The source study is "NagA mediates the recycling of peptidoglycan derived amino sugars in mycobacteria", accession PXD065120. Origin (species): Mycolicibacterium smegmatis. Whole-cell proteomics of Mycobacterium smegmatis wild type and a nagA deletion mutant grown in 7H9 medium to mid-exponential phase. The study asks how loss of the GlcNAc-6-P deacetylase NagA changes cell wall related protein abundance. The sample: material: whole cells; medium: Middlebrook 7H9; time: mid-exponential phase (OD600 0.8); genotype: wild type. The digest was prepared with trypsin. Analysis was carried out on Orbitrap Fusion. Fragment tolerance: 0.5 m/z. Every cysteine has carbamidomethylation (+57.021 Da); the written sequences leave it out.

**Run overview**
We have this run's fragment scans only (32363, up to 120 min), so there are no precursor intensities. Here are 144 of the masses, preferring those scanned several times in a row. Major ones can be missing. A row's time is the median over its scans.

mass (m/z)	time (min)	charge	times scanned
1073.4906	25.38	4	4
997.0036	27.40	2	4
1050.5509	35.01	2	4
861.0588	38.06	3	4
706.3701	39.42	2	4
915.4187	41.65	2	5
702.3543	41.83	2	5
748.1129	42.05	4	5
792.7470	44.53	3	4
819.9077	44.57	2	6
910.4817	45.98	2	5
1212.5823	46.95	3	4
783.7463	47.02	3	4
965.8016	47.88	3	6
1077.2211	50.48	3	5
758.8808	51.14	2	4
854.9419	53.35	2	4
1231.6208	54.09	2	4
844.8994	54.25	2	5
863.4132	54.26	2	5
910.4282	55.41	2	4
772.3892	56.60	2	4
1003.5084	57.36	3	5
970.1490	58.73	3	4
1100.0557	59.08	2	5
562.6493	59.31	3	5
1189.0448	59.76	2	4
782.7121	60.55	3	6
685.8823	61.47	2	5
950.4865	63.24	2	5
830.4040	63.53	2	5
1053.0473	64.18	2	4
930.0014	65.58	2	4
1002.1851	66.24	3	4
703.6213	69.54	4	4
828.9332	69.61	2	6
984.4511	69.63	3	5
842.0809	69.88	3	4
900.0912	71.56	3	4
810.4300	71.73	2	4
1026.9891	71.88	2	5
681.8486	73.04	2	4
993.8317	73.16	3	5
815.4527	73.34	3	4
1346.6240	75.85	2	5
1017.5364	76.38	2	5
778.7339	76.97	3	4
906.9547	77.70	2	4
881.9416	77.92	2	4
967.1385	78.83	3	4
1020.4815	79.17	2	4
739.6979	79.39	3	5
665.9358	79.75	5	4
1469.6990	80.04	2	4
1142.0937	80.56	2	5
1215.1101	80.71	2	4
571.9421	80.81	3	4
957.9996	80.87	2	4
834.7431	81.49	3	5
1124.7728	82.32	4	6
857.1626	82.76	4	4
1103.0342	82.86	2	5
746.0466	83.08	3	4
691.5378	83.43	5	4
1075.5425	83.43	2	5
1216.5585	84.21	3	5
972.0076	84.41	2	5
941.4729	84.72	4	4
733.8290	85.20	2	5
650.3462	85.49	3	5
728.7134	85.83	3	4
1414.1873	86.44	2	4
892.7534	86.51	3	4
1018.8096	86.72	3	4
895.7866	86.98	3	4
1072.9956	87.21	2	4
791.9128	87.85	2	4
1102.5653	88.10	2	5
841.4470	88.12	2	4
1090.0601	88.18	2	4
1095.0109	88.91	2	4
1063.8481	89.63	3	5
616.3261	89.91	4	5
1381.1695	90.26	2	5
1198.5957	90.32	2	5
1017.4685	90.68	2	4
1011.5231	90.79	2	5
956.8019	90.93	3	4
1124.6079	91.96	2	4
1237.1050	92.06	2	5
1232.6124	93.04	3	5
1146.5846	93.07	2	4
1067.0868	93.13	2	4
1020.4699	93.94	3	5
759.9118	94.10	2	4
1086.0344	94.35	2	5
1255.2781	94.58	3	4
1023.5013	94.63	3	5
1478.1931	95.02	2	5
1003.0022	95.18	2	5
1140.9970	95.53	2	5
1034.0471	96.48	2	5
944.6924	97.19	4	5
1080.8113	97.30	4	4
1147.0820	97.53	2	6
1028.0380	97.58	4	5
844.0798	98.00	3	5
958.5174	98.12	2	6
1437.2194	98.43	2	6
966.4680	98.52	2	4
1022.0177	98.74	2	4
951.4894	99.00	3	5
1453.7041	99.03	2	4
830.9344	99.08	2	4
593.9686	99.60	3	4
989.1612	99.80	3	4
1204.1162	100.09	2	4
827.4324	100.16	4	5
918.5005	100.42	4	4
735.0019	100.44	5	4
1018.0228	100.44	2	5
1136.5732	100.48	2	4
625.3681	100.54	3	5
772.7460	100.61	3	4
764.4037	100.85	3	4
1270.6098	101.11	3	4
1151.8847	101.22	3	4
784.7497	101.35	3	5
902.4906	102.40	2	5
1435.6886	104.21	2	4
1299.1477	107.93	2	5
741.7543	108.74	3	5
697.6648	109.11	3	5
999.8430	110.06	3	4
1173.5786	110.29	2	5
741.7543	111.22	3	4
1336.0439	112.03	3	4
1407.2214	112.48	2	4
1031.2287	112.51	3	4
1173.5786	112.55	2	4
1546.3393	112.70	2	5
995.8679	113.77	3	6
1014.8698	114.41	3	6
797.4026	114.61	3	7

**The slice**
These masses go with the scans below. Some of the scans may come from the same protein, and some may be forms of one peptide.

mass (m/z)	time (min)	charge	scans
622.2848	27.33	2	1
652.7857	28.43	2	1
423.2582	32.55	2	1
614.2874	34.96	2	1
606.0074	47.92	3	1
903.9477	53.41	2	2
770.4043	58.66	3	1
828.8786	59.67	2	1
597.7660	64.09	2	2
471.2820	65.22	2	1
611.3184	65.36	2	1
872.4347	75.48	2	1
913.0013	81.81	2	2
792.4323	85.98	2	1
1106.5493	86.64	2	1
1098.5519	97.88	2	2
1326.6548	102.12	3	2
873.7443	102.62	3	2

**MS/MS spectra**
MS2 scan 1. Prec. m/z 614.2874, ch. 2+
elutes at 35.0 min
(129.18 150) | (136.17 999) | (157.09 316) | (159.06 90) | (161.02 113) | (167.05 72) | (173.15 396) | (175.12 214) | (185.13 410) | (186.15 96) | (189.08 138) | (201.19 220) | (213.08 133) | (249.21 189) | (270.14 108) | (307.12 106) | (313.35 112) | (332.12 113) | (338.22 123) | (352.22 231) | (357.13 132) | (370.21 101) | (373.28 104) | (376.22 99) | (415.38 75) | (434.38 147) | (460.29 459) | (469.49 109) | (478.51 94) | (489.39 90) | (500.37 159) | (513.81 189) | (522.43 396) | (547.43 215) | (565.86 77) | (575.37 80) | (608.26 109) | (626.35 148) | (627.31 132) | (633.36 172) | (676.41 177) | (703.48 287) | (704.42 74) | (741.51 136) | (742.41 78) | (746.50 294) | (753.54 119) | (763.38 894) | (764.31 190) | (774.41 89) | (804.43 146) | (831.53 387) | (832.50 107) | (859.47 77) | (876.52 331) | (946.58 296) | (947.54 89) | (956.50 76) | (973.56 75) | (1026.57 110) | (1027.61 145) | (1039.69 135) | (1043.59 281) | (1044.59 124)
Fragment annotation: 175.12 is y(1) +R, 373.28 is y(3) +PT, 460.29 is y(4) +S, 575.37 is y(5) +D, 676.41 is y(6) +T, 763.38 is y(7) +S, 876.52 is y(8) +I, 1039.69 is y(9) +Y, 189.08 is b(2) +GM, 352.22 is b(3) +Y, 157.09 is y(1)-H2O, 859.47 is y(8)-NH3, 136.17 is imm Y, 764.31 is y(7) 13C
Best match: GMYISTDSPTR (very strong)
From: FAD dependent oxidoreductase (MSMEI_0621, I7FWQ6)

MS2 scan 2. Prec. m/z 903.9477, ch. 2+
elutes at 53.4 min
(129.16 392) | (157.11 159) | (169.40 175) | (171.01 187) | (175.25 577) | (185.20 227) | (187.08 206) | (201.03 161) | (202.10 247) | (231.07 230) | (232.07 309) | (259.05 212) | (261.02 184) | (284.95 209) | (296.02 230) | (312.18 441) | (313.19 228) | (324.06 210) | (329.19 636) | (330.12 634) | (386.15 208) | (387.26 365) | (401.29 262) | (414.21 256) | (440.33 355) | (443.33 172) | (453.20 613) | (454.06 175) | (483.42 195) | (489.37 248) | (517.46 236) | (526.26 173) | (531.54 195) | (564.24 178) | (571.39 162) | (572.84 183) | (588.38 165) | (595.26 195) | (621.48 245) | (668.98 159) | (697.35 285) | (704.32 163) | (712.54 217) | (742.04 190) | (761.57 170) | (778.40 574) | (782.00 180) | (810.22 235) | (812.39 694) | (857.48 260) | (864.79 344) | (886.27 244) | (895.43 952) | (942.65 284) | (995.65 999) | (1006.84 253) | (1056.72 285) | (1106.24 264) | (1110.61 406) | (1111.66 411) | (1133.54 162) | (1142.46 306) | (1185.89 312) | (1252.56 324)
Fragment annotation: 175.25 is y(1) +R, 995.65 is y(10), 1110.61 is y(11) +D, 329.19 is b(3) +RGD, 386.15 is b(4) +G, 697.35 is b(7) +VPD, 812.39 is b(8) +D, 1252.56 is b(14), 157.11 is y(1)-H2O, 440.33 is y(3)-H2O, 595.26 is y(5)-NH3, 312.18 is b(3)-NH3, 564.24 is b(6)-H2O, 129.16 is a(1), 895.43 is parent-H2O++
Best match: RGDGVPDDGGVVAGPPWR (strong)
From: FAD dependent oxidoreductase (MSMEI_0621, I7FWQ6)

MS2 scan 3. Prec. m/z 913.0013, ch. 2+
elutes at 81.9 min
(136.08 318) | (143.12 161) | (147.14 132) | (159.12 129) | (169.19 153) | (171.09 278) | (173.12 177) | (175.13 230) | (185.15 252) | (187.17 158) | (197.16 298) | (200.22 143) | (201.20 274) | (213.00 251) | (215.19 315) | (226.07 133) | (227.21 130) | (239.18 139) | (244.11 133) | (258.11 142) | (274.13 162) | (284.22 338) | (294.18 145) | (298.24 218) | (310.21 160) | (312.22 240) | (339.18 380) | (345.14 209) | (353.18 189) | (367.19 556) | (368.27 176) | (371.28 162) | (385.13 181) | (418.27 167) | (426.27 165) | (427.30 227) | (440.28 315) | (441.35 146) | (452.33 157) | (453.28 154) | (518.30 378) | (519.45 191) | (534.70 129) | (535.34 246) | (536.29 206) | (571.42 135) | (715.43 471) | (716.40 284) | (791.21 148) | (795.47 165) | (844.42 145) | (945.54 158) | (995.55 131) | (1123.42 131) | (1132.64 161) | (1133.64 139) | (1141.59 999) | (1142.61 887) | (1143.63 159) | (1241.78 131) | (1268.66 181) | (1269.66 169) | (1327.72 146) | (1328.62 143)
Fragment annotation: 147.14 is y(1) +K, 418.27 is y(4) +AAE, 715.43 is y(7) +PEA, 844.42 is y(8) +E, 945.54 is y(9) +T, 1141.59 is y(11) +PV, 571.42 is y(11)++, 1327.72 is y(13) +SV, 171.09 is b(2) +GI, 284.22 is b(3) +L, 385.13 is b(4) +T, 258.11 is y(2)-H2O, 367.19 is b(4)-H2O, 143.12 is a(2), 368.27 is b(4)-H2O 13C, 716.40 is y(7) 13C, 1142.61 is y(11) 13C, 1328.62 is y(13) 13C
Best match: GILTISVPVTEPEAAAEK (very strong)
From: Heat shock protein hspX (hspX, I7FFV0)

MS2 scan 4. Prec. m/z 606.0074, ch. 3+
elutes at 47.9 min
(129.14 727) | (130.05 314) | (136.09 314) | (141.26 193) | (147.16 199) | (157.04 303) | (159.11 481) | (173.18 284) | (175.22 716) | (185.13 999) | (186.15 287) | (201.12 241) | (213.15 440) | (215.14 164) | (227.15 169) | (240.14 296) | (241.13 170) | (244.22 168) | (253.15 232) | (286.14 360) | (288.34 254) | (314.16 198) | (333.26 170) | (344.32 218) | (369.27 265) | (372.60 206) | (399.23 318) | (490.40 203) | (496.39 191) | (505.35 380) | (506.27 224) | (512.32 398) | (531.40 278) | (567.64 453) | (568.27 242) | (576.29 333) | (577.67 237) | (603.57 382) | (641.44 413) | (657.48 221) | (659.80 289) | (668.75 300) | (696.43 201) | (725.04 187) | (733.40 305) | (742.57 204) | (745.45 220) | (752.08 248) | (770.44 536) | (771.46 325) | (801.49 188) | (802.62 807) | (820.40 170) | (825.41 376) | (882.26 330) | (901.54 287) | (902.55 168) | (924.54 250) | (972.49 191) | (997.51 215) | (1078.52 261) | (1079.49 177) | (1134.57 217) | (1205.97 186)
Fragment annotation: 175.22 is y(1) +R, 333.26 is y(3) +AS, 531.40 is y(5) +VV, 745.45 is y(7) +DV, 882.26 is y(8) +H, 997.51 is y(9) +D, 1134.57 is y(10) +H, 567.64 is y(10)++, 603.57 is y(11)++ +A, 659.80 is y(12)++ +L, 752.08 is y(14)++ +AL, 802.62 is y(15)++ +T, 213.15 is b(2) +LV, 314.16 is b(3) +T, 742.57 is b(14)++, 157.04 is y(1)-H2O, 244.22 is y(2)-H2O, 490.40 is y(9)-H2O++, 801.49 is b(8)-H2O, 733.40 is b(14)-H2O++, 185.13 is a(2), 286.14 is a(3)
Best match: LVTALLAHDHDVVVASR (very strong)
From: Oxidoreductase (MSMEG_5189, A0R2P7)

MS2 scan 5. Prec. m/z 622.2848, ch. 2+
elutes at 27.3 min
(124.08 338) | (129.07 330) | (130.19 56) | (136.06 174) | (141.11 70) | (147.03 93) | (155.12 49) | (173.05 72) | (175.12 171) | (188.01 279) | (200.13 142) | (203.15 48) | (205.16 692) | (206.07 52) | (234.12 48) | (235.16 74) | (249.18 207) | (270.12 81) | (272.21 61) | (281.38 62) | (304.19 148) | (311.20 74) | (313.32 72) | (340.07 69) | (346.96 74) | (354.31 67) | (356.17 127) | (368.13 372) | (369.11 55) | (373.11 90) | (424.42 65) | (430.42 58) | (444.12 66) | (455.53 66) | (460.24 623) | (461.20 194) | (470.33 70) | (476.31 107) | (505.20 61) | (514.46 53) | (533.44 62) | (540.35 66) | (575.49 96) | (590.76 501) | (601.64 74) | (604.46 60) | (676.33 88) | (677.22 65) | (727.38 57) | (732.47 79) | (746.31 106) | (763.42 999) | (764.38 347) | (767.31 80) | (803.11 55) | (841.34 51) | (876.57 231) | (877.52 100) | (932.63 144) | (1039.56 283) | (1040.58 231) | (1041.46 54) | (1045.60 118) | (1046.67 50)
Relative to scan 1, this peptide measures about 15.99 Da heavier. The peaks in common include scan 1's y(1), y(4), y(5), y(6), y(7), y(8) and y(9). Moved by the same mass: that scan's b(2) to 205.16, b(3) to 368.13.
Fragment annotation: 175.12 is y(1) +R, 460.24 is y(4) +SPT, 575.49 is y(5) +D, 676.33 is y(6) +T, 763.42 is y(7) +S, 876.57 is y(8) +I, 1039.56 is y(9) +Y, 205.16 is b(2) +GM[Oxidation], 368.13 is b(3) +Y, 356.17 is y(3)-NH3, 746.31 is y(7)-NH3, 540.35 is a(5), 136.06 is imm Y, 369.11 is b(3) 13C, 461.20 is y(4) 13C, 764.38 is y(7) 13C, 877.52 is y(8) 13C, 1040.58 is y(9) 13C
Best match: GM[Oxidation]YISTDSPTR (very strong)
From: FAD dependent oxidoreductase (MSMEI_0621, I7FWQ6)

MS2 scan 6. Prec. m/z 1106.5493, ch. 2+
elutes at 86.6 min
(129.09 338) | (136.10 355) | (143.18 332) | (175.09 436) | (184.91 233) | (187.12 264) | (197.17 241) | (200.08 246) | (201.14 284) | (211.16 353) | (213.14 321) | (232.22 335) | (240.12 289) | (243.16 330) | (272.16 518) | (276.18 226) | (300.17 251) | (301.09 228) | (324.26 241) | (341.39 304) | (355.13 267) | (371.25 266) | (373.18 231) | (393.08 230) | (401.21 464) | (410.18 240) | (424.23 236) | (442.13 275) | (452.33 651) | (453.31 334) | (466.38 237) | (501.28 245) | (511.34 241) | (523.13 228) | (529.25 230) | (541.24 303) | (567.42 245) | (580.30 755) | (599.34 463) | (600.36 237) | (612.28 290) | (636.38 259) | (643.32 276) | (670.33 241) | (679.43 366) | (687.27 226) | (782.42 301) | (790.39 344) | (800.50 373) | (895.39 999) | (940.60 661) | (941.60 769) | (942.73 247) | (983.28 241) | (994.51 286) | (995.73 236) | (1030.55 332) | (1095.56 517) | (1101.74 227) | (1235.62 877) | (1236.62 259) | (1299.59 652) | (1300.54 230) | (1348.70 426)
Fragment annotation: 175.09 is y(1) +R, 232.22 is y(2) +G, 452.33 is y(4) +GY, 580.30 is y(5) +Q, 679.43 is y(6) +V, 895.39 is y(8) +SE, 994.51 is y(9) +V, 1095.56 is y(10) +T, 1299.59 is y(12) +GM[Oxidation], 272.16 is b(3) +TGL, 401.21 is b(4) +E, 529.25 is b(5) +Q, 687.27 is b(7) +TG, 800.50 is b(8) +I, 511.34 is b(5)-H2O, 612.28 is b(6)-H2O, 670.33 is b(7)-NH3, 782.42 is b(8)-H2O, 373.18 is a(4), 501.28 is a(5), 136.10 is imm Y, 1300.54 is y(12) 13C
Best match: TGLEQTGILGM[Oxidation]TVSEVQGYGR (very strong)
From: Nitrogen regulatory protein P-II (MSMEG_2426, A0QV28)

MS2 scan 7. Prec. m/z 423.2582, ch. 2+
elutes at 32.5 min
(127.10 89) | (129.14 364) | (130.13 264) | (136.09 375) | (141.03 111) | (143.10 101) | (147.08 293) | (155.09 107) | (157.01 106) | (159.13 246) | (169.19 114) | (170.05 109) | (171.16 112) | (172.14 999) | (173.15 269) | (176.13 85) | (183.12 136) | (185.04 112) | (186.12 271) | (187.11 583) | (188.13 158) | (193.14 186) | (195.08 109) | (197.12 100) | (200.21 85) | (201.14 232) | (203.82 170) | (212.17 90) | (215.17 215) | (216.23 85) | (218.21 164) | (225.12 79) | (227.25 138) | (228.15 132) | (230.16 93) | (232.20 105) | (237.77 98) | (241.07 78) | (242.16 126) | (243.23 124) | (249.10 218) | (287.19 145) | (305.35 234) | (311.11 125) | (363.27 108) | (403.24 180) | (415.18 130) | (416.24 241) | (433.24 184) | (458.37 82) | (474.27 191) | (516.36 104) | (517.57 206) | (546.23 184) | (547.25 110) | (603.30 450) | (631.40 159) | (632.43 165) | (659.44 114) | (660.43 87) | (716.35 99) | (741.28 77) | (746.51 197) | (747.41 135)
Fragment annotation: 147.08 is y(1) +K, 433.24 is y(4) +QGT, 546.23 is y(5) +L, 659.44 is y(6) +L, 746.51 is y(7) +S, 187.11 is b(2) +VS, 129.14 is y(1)-H2O, 230.16 is y(2)-H2O, 287.19 is y(3)-H2O, 416.24 is y(4)-NH3, 169.19 is b(2)-H2O, 159.13 is a(2)
Best match: VSLLQGTK (very strong)
From: FAD dependent oxidoreductase (MSMEI_0621, I7FWQ6)

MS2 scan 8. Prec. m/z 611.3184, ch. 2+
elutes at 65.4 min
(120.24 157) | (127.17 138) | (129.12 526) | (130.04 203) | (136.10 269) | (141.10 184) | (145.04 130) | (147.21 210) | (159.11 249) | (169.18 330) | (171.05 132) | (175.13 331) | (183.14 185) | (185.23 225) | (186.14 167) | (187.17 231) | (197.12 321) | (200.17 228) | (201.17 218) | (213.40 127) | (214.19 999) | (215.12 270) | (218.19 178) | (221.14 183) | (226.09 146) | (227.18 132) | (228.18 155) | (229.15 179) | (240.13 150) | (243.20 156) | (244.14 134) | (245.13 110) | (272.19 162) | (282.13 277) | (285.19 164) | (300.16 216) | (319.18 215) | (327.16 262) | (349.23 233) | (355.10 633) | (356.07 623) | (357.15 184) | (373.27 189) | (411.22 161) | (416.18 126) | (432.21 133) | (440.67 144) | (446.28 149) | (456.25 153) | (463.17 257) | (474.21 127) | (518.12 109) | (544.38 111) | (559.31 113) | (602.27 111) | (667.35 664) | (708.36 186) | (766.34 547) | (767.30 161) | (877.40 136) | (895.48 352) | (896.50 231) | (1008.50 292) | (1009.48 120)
Fragment annotation: 147.21 is y(1) +K, 218.19 is y(2) +A, 349.23 is y(3) +M, 463.17 is y(4) +N, 667.35 is y(6) +GF, 766.34 is y(7) +V, 895.48 is y(8) +E, 1008.50 is y(9) +L, 214.19 is b(2) +VN, 327.16 is b(3) +L, 456.25 is b(4) +E, 129.12 is y(1)-H2O, 200.17 is y(2)-H2O, 877.40 is y(8)-H2O, 197.12 is b(2)-NH3, 602.27 is parent-H2O++, 767.30 is y(7) 13C, 896.50 is y(8) 13C, 1009.48 is y(9) 13C
Best match: VNLEVGFNMAK (very strong)
From: FAD dependent oxidoreductase (MSMEI_0621, I7FWQ6)

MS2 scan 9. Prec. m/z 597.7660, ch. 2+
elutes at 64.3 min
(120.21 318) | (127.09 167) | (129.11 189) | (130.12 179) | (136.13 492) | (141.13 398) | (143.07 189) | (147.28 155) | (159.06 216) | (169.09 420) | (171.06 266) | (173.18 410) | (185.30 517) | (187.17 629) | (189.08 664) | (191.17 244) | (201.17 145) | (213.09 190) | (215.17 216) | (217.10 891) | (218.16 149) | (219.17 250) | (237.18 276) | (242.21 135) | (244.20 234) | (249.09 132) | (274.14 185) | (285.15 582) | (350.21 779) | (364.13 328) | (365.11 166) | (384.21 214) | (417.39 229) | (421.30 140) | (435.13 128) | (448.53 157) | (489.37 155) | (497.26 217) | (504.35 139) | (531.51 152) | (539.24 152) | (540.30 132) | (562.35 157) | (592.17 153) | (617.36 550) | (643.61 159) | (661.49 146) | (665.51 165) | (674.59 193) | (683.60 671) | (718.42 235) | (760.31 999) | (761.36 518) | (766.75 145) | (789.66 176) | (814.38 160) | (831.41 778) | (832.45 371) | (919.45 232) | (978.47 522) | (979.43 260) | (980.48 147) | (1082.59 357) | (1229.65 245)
Fragment annotation: 540.30 is y(4), 760.31 is y(6) +YG, 831.41 is y(7) +A, 978.47 is y(8) +F, 217.10 is b(2) +SE, 364.13 is b(3) +F, 435.13 is b(4) +A, 814.38 is y(7)-NH3, 189.08 is a(2), 120.21 is imm F, 136.13 is imm Y, 761.36 is y(6) 13C, 832.45 is y(7) 13C, 979.43 is y(8) 13C
Best match: SEFAYGSFMR (strong)
From: Heat shock protein hspX (hspX, I7FFV0)

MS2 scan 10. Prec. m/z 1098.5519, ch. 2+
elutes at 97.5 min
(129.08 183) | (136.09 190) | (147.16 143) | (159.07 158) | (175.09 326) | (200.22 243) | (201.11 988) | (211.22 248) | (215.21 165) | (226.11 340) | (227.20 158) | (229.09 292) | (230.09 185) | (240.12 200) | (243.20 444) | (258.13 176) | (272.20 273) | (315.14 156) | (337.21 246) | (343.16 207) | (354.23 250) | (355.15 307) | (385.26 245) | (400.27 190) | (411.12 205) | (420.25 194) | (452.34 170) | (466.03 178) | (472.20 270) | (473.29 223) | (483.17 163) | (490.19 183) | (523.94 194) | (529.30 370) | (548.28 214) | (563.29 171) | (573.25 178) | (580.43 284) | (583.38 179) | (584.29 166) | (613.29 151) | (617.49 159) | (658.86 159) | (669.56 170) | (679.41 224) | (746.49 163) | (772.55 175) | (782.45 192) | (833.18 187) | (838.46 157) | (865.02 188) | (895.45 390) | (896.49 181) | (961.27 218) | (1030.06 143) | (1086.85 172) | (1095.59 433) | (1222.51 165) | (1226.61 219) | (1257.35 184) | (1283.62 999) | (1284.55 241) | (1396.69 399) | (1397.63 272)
Relative to scan 6, the neutral mass is about 15.99 Da lighter. The peaks in common include scan 6's b(3), b(5), y(1), y(4), y(5), y(6), y(8) and y(10). Moved by the same mass: scan 6's y(12) to 1283.62.
Fragment annotation: 175.09 is y(1) +R, 452.34 is y(4) +GYG, 580.43 is y(5) +Q, 679.41 is y(6) +V, 895.45 is y(8) +SE, 1095.59 is y(10) +TV, 548.28 is y(10)++, 1226.61 is y(11) +M, 1283.62 is y(12) +G, 1396.69 is y(13) +L, 159.07 is b(2) +TG, 272.20 is b(3) +L, 529.30 is b(5) +EQ, 215.21 is y(2)-NH3, 563.29 is y(5)-NH3, 613.29 is b(6)-NH3, 782.45 is b(8)-H2O, 136.09 is imm Y, 1284.55 is y(12) 13C, 1397.63 is y(13) 13C
Best match: TGLEQTGILGMTVSEVQGYGR (very strong)
From: Nitrogen regulatory protein P-II (MSMEG_2426, A0QV28)

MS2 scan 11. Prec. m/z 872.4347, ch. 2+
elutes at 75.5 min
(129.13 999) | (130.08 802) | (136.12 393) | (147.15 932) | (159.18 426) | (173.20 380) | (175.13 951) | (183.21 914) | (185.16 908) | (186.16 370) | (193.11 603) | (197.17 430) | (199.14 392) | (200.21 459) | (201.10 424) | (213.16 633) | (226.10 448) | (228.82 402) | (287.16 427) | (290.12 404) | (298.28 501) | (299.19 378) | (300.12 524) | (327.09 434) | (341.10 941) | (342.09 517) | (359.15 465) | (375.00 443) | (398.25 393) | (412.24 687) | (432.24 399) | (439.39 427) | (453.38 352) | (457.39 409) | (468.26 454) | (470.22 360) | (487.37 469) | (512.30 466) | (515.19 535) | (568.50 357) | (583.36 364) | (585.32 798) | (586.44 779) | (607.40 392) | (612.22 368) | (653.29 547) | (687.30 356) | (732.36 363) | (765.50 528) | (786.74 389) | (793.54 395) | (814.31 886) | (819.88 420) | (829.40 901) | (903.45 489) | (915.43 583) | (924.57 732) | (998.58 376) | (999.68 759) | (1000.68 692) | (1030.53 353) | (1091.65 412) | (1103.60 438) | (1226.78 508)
Fragment annotation: 147.15 is y(1) +K, 585.32 is y(5), 732.36 is y(6) +M[Oxidation], 829.40 is y(7) +P, 1091.65 is y(9) +FD, 653.29 is b(6), 915.43 is b(8) +FD, 193.11 is b(2)-H2O, 183.21 is a(2)
Best match: LPDQAQFDPM[Oxidation]PLLDK (strong)
From: FAD dependent oxidoreductase (MSMEI_0621, I7FWQ6)

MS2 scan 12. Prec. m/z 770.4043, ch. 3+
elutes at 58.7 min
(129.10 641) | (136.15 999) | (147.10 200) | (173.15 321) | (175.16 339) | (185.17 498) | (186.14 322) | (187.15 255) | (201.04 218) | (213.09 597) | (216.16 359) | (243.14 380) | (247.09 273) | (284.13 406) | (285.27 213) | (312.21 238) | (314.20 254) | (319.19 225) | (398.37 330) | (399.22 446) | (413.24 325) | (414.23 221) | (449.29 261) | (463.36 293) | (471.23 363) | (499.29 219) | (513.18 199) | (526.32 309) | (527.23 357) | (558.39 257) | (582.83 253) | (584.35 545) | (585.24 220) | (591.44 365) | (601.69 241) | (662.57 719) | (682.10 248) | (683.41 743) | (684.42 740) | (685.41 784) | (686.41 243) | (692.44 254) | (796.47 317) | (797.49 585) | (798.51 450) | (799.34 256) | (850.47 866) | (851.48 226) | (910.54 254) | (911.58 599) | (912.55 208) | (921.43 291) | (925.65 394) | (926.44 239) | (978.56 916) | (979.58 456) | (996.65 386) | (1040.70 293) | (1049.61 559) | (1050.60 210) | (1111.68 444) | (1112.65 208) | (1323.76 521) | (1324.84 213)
Fragment annotation: 147.10 is y(1) +K, 319.19 is y(3) +TA, 591.44 is y(6) +GNT, 692.44 is y(7) +T, 850.47 is y(9) +GT, 921.43 is y(10) +A, 978.56 is y(11) +G, 1049.61 is y(12) +A, 129.10 is b(2) +AG, 471.23 is b(5) +KDV, 584.35 is b(6) +L, 683.41 is b(7) +V, 796.47 is b(8) +L, 925.65 is b(9) +E, 463.36 is b(9)++, 996.65 is b(10) +A, 136.15 is imm Y, 585.24 is b(6) 13C, 851.48 is y(9) 13C, 979.58 is y(11) 13C, 1050.60 is y(12) 13C
Best match: AGKDVLVLEAYTAGAGTTGNTTAK (very strong)
From: FAD dependent oxidoreductase (MSMEI_0621, I7FWQ6)

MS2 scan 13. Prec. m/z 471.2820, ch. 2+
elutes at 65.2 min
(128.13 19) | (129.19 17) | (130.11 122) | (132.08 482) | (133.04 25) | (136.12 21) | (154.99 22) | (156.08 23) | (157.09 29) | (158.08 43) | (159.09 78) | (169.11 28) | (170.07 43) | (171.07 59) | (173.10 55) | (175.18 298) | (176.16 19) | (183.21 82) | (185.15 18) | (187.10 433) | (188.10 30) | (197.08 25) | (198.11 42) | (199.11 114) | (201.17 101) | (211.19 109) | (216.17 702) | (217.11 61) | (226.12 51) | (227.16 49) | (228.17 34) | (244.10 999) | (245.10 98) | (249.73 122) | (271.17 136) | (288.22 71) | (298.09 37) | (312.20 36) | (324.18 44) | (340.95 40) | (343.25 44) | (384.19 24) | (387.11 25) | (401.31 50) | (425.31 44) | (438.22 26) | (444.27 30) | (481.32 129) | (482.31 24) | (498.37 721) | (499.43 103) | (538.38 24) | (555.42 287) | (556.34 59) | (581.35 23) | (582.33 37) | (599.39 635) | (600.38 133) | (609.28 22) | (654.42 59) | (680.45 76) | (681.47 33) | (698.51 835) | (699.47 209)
Fragment annotation: 175.18 is y(1) +R, 288.22 is y(2) +L, 401.31 is y(3) +I, 498.37 is y(4) +P, 249.73 is y(4)++, 599.39 is y(5) +T, 698.51 is y(6) +V, 244.10 is b(2) +GW, 343.25 is b(3) +V, 444.27 is b(4) +T, 654.42 is b(6) +PI, 157.09 is y(1)-H2O, 158.08 is y(1)-NH3, 271.17 is y(2)-NH3, 481.32 is y(4)-NH3, 581.35 is y(5)-H2O, 680.45 is y(6)-H2O, 226.12 is b(2)-H2O, 216.17 is a(2), 159.09 is imm W, 482.31 is y(4)-NH3 13C, 499.43 is y(4) 13C, 600.38 is y(5) 13C, 699.47 is y(6) 13C
Best match: GWVTPILR (very strong)
From: FAD dependent oxidoreductase (MSMEI_0621, I7FWQ6)

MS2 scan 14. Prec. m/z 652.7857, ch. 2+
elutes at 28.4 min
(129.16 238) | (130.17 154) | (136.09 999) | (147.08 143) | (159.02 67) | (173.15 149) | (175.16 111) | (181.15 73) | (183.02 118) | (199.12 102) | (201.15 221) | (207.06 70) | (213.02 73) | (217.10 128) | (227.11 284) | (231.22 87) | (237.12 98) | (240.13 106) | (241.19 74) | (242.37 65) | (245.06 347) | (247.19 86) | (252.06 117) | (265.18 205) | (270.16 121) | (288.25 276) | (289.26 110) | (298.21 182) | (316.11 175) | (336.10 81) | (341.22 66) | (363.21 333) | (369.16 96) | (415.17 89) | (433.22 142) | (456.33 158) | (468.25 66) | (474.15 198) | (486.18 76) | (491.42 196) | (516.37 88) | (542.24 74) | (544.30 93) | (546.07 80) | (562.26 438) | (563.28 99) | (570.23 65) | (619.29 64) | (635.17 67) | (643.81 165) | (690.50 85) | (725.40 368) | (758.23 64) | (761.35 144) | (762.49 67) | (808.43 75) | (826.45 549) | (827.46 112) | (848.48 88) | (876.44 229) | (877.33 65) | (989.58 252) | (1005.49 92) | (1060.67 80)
Fragment annotation: 147.08 is y(1) +K, 363.21 is y(3) +SE, 562.26 is y(5) +AQ, 725.40 is y(6) +Y, 826.45 is y(7) +T, 989.58 is y(8) +Y, 245.06 is b(2) +ED, 316.11 is b(3) +A, 129.16 is y(1)-H2O, 544.30 is y(5)-H2O, 808.43 is y(7)-H2O, 227.11 is b(2)-H2O, 298.21 is b(3)-H2O, 217.10 is a(2), 288.25 is a(3), 643.81 is parent-H2O++, 136.09 is imm Y, 563.28 is y(5) 13C, 827.46 is y(7) 13C
Best match: EDAYTYAQSEK (very strong)
From: FAD dependent oxidoreductase (MSMEI_0621, I7FWQ6)

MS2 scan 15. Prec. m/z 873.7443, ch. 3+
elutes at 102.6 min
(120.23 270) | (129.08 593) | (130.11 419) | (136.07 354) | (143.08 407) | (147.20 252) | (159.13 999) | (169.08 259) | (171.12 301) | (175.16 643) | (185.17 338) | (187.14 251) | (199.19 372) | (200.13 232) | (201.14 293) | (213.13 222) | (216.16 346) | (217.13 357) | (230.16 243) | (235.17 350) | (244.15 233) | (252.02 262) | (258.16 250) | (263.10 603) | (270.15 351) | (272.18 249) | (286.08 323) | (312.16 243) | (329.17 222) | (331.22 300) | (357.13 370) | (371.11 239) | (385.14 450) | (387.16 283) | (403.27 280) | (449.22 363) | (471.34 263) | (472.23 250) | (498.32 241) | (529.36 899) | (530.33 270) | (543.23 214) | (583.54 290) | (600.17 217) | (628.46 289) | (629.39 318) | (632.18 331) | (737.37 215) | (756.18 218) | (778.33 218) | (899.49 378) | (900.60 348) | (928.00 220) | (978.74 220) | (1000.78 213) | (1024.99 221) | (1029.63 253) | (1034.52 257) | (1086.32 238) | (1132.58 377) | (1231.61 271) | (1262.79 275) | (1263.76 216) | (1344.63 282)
Fragment annotation: 147.20 is y(1) +K, 331.22 is y(3) +AL, 529.36 is y(5) +PT, 899.49 is y(9), 583.54 is y(11)++ +HE, 1262.79 is y(12) +P, 632.18 is y(12)++, 629.39 is y(17)+++, 978.74 is y(18)++ +A, 1086.32 is y(20)++ +SQ, 263.10 is b(2) +M[Oxidation]D, 449.22 is b(3) +W, 129.08 is y(1)-H2O, 235.17 is a(2), 120.23 is imm F, 159.13 is imm W, 530.33 is y(5) 13C, 1263.76 is y(12) 13C
Best match: M[Oxidation]DWSQAFDSWSPHELSGIPTALK (very strong)
From: FAD dependent oxidoreductase (MSMEI_0621, I7FWQ6)

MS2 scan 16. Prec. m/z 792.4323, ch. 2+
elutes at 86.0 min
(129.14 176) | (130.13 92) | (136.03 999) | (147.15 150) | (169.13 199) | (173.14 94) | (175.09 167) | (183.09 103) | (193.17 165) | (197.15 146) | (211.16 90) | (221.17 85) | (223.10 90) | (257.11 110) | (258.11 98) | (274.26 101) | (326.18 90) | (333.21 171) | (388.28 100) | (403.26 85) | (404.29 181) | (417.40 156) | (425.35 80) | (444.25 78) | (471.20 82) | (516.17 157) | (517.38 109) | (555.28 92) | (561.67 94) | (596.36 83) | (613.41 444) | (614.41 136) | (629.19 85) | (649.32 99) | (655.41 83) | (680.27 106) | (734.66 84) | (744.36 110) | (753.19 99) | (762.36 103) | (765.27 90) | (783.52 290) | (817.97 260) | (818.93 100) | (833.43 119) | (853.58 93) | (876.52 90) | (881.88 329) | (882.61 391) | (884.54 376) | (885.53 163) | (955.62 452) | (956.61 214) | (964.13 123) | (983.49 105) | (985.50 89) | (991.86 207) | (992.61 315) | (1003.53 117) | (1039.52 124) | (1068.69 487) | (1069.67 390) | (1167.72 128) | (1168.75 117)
Fragment annotation: 175.09 is y(1) +R, 403.26 is y(3) +LD, 613.41 is y(5) +PI, 884.54 is y(8) +TGI, 955.62 is y(9) +A, 1068.69 is y(10) +L, 1167.72 is y(11) +V, 129.14 is b(2) +AG, 257.11 is b(3) +Q, 516.17 is b(5) +CV, 596.36 is y(5)-NH3, 614.41 is y(5) 13C, 885.53 is y(8) 13C, 956.61 is y(9) 13C, 1069.67 is y(10) 13C, 1168.75 is y(11) 13C
Best match: AGQCVLATGIPILDR (very strong)
From: FAD dependent oxidoreductase (MSMEI_0621, I7FWQ6)

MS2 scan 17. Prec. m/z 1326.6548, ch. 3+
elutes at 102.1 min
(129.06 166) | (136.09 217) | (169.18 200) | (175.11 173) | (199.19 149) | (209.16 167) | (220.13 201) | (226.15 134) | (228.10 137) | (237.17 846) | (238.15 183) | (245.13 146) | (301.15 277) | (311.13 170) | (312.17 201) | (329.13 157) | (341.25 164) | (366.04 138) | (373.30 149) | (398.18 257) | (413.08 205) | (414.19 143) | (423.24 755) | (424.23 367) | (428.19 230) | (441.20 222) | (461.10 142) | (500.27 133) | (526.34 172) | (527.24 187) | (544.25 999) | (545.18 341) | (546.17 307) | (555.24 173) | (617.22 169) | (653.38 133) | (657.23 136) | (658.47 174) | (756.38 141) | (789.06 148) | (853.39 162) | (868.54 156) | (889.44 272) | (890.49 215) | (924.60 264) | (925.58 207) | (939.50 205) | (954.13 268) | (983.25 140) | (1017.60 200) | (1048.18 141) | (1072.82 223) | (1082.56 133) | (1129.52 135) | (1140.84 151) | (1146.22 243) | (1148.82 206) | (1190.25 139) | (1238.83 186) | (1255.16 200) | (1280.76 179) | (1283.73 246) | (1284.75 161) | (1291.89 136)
Fragment annotation: 544.25 is y(5), 924.60 is y(9), 1283.73 is y(12) +PYV, 237.17 is b(2) +VH, 423.24 is b(3) +W, 889.44 is b(8), 939.50 is b(16)++, 1291.89 is b(22)++, 526.34 is y(5)-H2O, 527.24 is y(5)-NH3, 209.16 is a(2), 136.09 is imm Y, 545.18 is y(5) 13C, 1284.75 is y(12) 13C
Best match: VHWPGAIQTHYWSAQDYTPVDELPYVGPLLPGNEK (strong)
From: FAD dependent oxidoreductase (MSMEI_0621, I7FWQ6)

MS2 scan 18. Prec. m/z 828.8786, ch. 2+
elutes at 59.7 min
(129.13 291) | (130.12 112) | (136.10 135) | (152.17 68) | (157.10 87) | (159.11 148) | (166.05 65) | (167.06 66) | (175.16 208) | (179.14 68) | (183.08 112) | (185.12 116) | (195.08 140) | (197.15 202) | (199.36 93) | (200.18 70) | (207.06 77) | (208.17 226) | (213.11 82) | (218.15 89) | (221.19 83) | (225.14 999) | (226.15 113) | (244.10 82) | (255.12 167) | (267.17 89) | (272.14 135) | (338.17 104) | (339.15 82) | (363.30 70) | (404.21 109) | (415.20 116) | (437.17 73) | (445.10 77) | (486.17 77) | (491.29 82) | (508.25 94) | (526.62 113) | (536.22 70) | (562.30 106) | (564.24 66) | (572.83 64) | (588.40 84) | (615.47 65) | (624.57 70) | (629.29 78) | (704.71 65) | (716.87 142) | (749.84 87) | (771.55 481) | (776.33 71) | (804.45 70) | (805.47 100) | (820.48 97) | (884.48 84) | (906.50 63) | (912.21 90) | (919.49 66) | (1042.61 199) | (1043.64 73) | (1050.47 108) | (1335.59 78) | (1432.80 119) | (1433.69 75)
Fragment annotation: 218.15 is y(2) +AK, 404.21 is y(3) +W, 491.29 is y(4) +S, 562.30 is y(5) +A, 804.45 is y(7) +EL, 919.49 is y(8) +D, 1335.59 is y(12), 1432.80 is y(13) +P, 716.87 is y(13)++, 225.14 is b(2) +SH, 129.13 is y(1)-H2O, 776.33 is y(14)-H2O++, 207.06 is b(2)-H2O, 197.15 is a(2), 159.11 is imm W, 1433.69 is y(13) 13C
Best match: SHPSDDVDELASWAK (very strong)
From: FAD dependent oxidoreductase (MSMEI_0621, I7FWQ6)

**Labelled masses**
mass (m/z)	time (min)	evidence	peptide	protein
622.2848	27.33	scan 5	GM[Oxidation]YISTDSPTR	FAD dependent oxidoreductase (I7FWQ6)
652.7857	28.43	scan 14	EDAYTYAQSEK	FAD dependent oxidoreductase (I7FWQ6)
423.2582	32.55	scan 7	VSLLQGTK	FAD dependent oxidoreductase (I7FWQ6)
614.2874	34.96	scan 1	GMYISTDSPTR	FAD dependent oxidoreductase (I7FWQ6)
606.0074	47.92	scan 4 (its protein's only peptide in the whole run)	LVTALLAHDHDVVVASR	Oxidoreductase (A0R2P7) (rests on one peptide)
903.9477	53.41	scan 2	RGDGVPDDGGVVAGPPWR	FAD dependent oxidoreductase (I7FWQ6)
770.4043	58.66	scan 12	AGKDVLVLEAYTAGAGTTGNTTAK	FAD dependent oxidoreductase (I7FWQ6)
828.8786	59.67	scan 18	SHPSDDVDELASWAK	FAD dependent oxidoreductase (I7FWQ6)
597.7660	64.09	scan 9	SEFAYGSFMR	hspX
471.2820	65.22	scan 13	GWVTPILR	FAD dependent oxidoreductase (I7FWQ6)
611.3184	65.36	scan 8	VNLEVGFNMAK	FAD dependent oxidoreductase (I7FWQ6)
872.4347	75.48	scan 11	LPDQAQFDPM[Oxidation]PLLDK	FAD dependent oxidoreductase (I7FWQ6)
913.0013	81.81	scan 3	GILTISVPVTEPEAAAEK	hspX
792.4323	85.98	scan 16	AGQCVLATGIPILDR	FAD dependent oxidoreductase (I7FWQ6)
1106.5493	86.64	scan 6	TGLEQTGILGM[Oxidation]TVSEVQGYGR	Nitrogen regulatory protein P-II (A0QV28)
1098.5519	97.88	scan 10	TGLEQTGILGMTVSEVQGYGR	Nitrogen regulatory protein P-II (A0QV28)
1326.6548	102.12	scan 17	VHWPGAIQTHYWSAQDYTPVDELPYVGPLLPGNEK	FAD dependent oxidoreductase (I7FWQ6)
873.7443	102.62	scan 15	M[Oxidation]DWSQAFDSWSPHELSGIPTALK	FAD dependent oxidoreductase (I7FWQ6)

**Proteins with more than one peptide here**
- Scans 1, 2, 5, 7, 8, 11, 12, 13, 14, 15, 16, 17 and 18: 12 peptides of FAD dependent oxidoreductase (MSMEI_0621, I7FWQ6). These scans cover residues 65-96, 137-147, 187-201, 245-259, 285-295, 321-370 and 401-460 of its 522 residues.
- Scans 3 and 9: 2 peptides of Heat shock protein hspX (hspX, I7FFV0). These scans cover residues 90-99 and 119-136 of its 145 residues.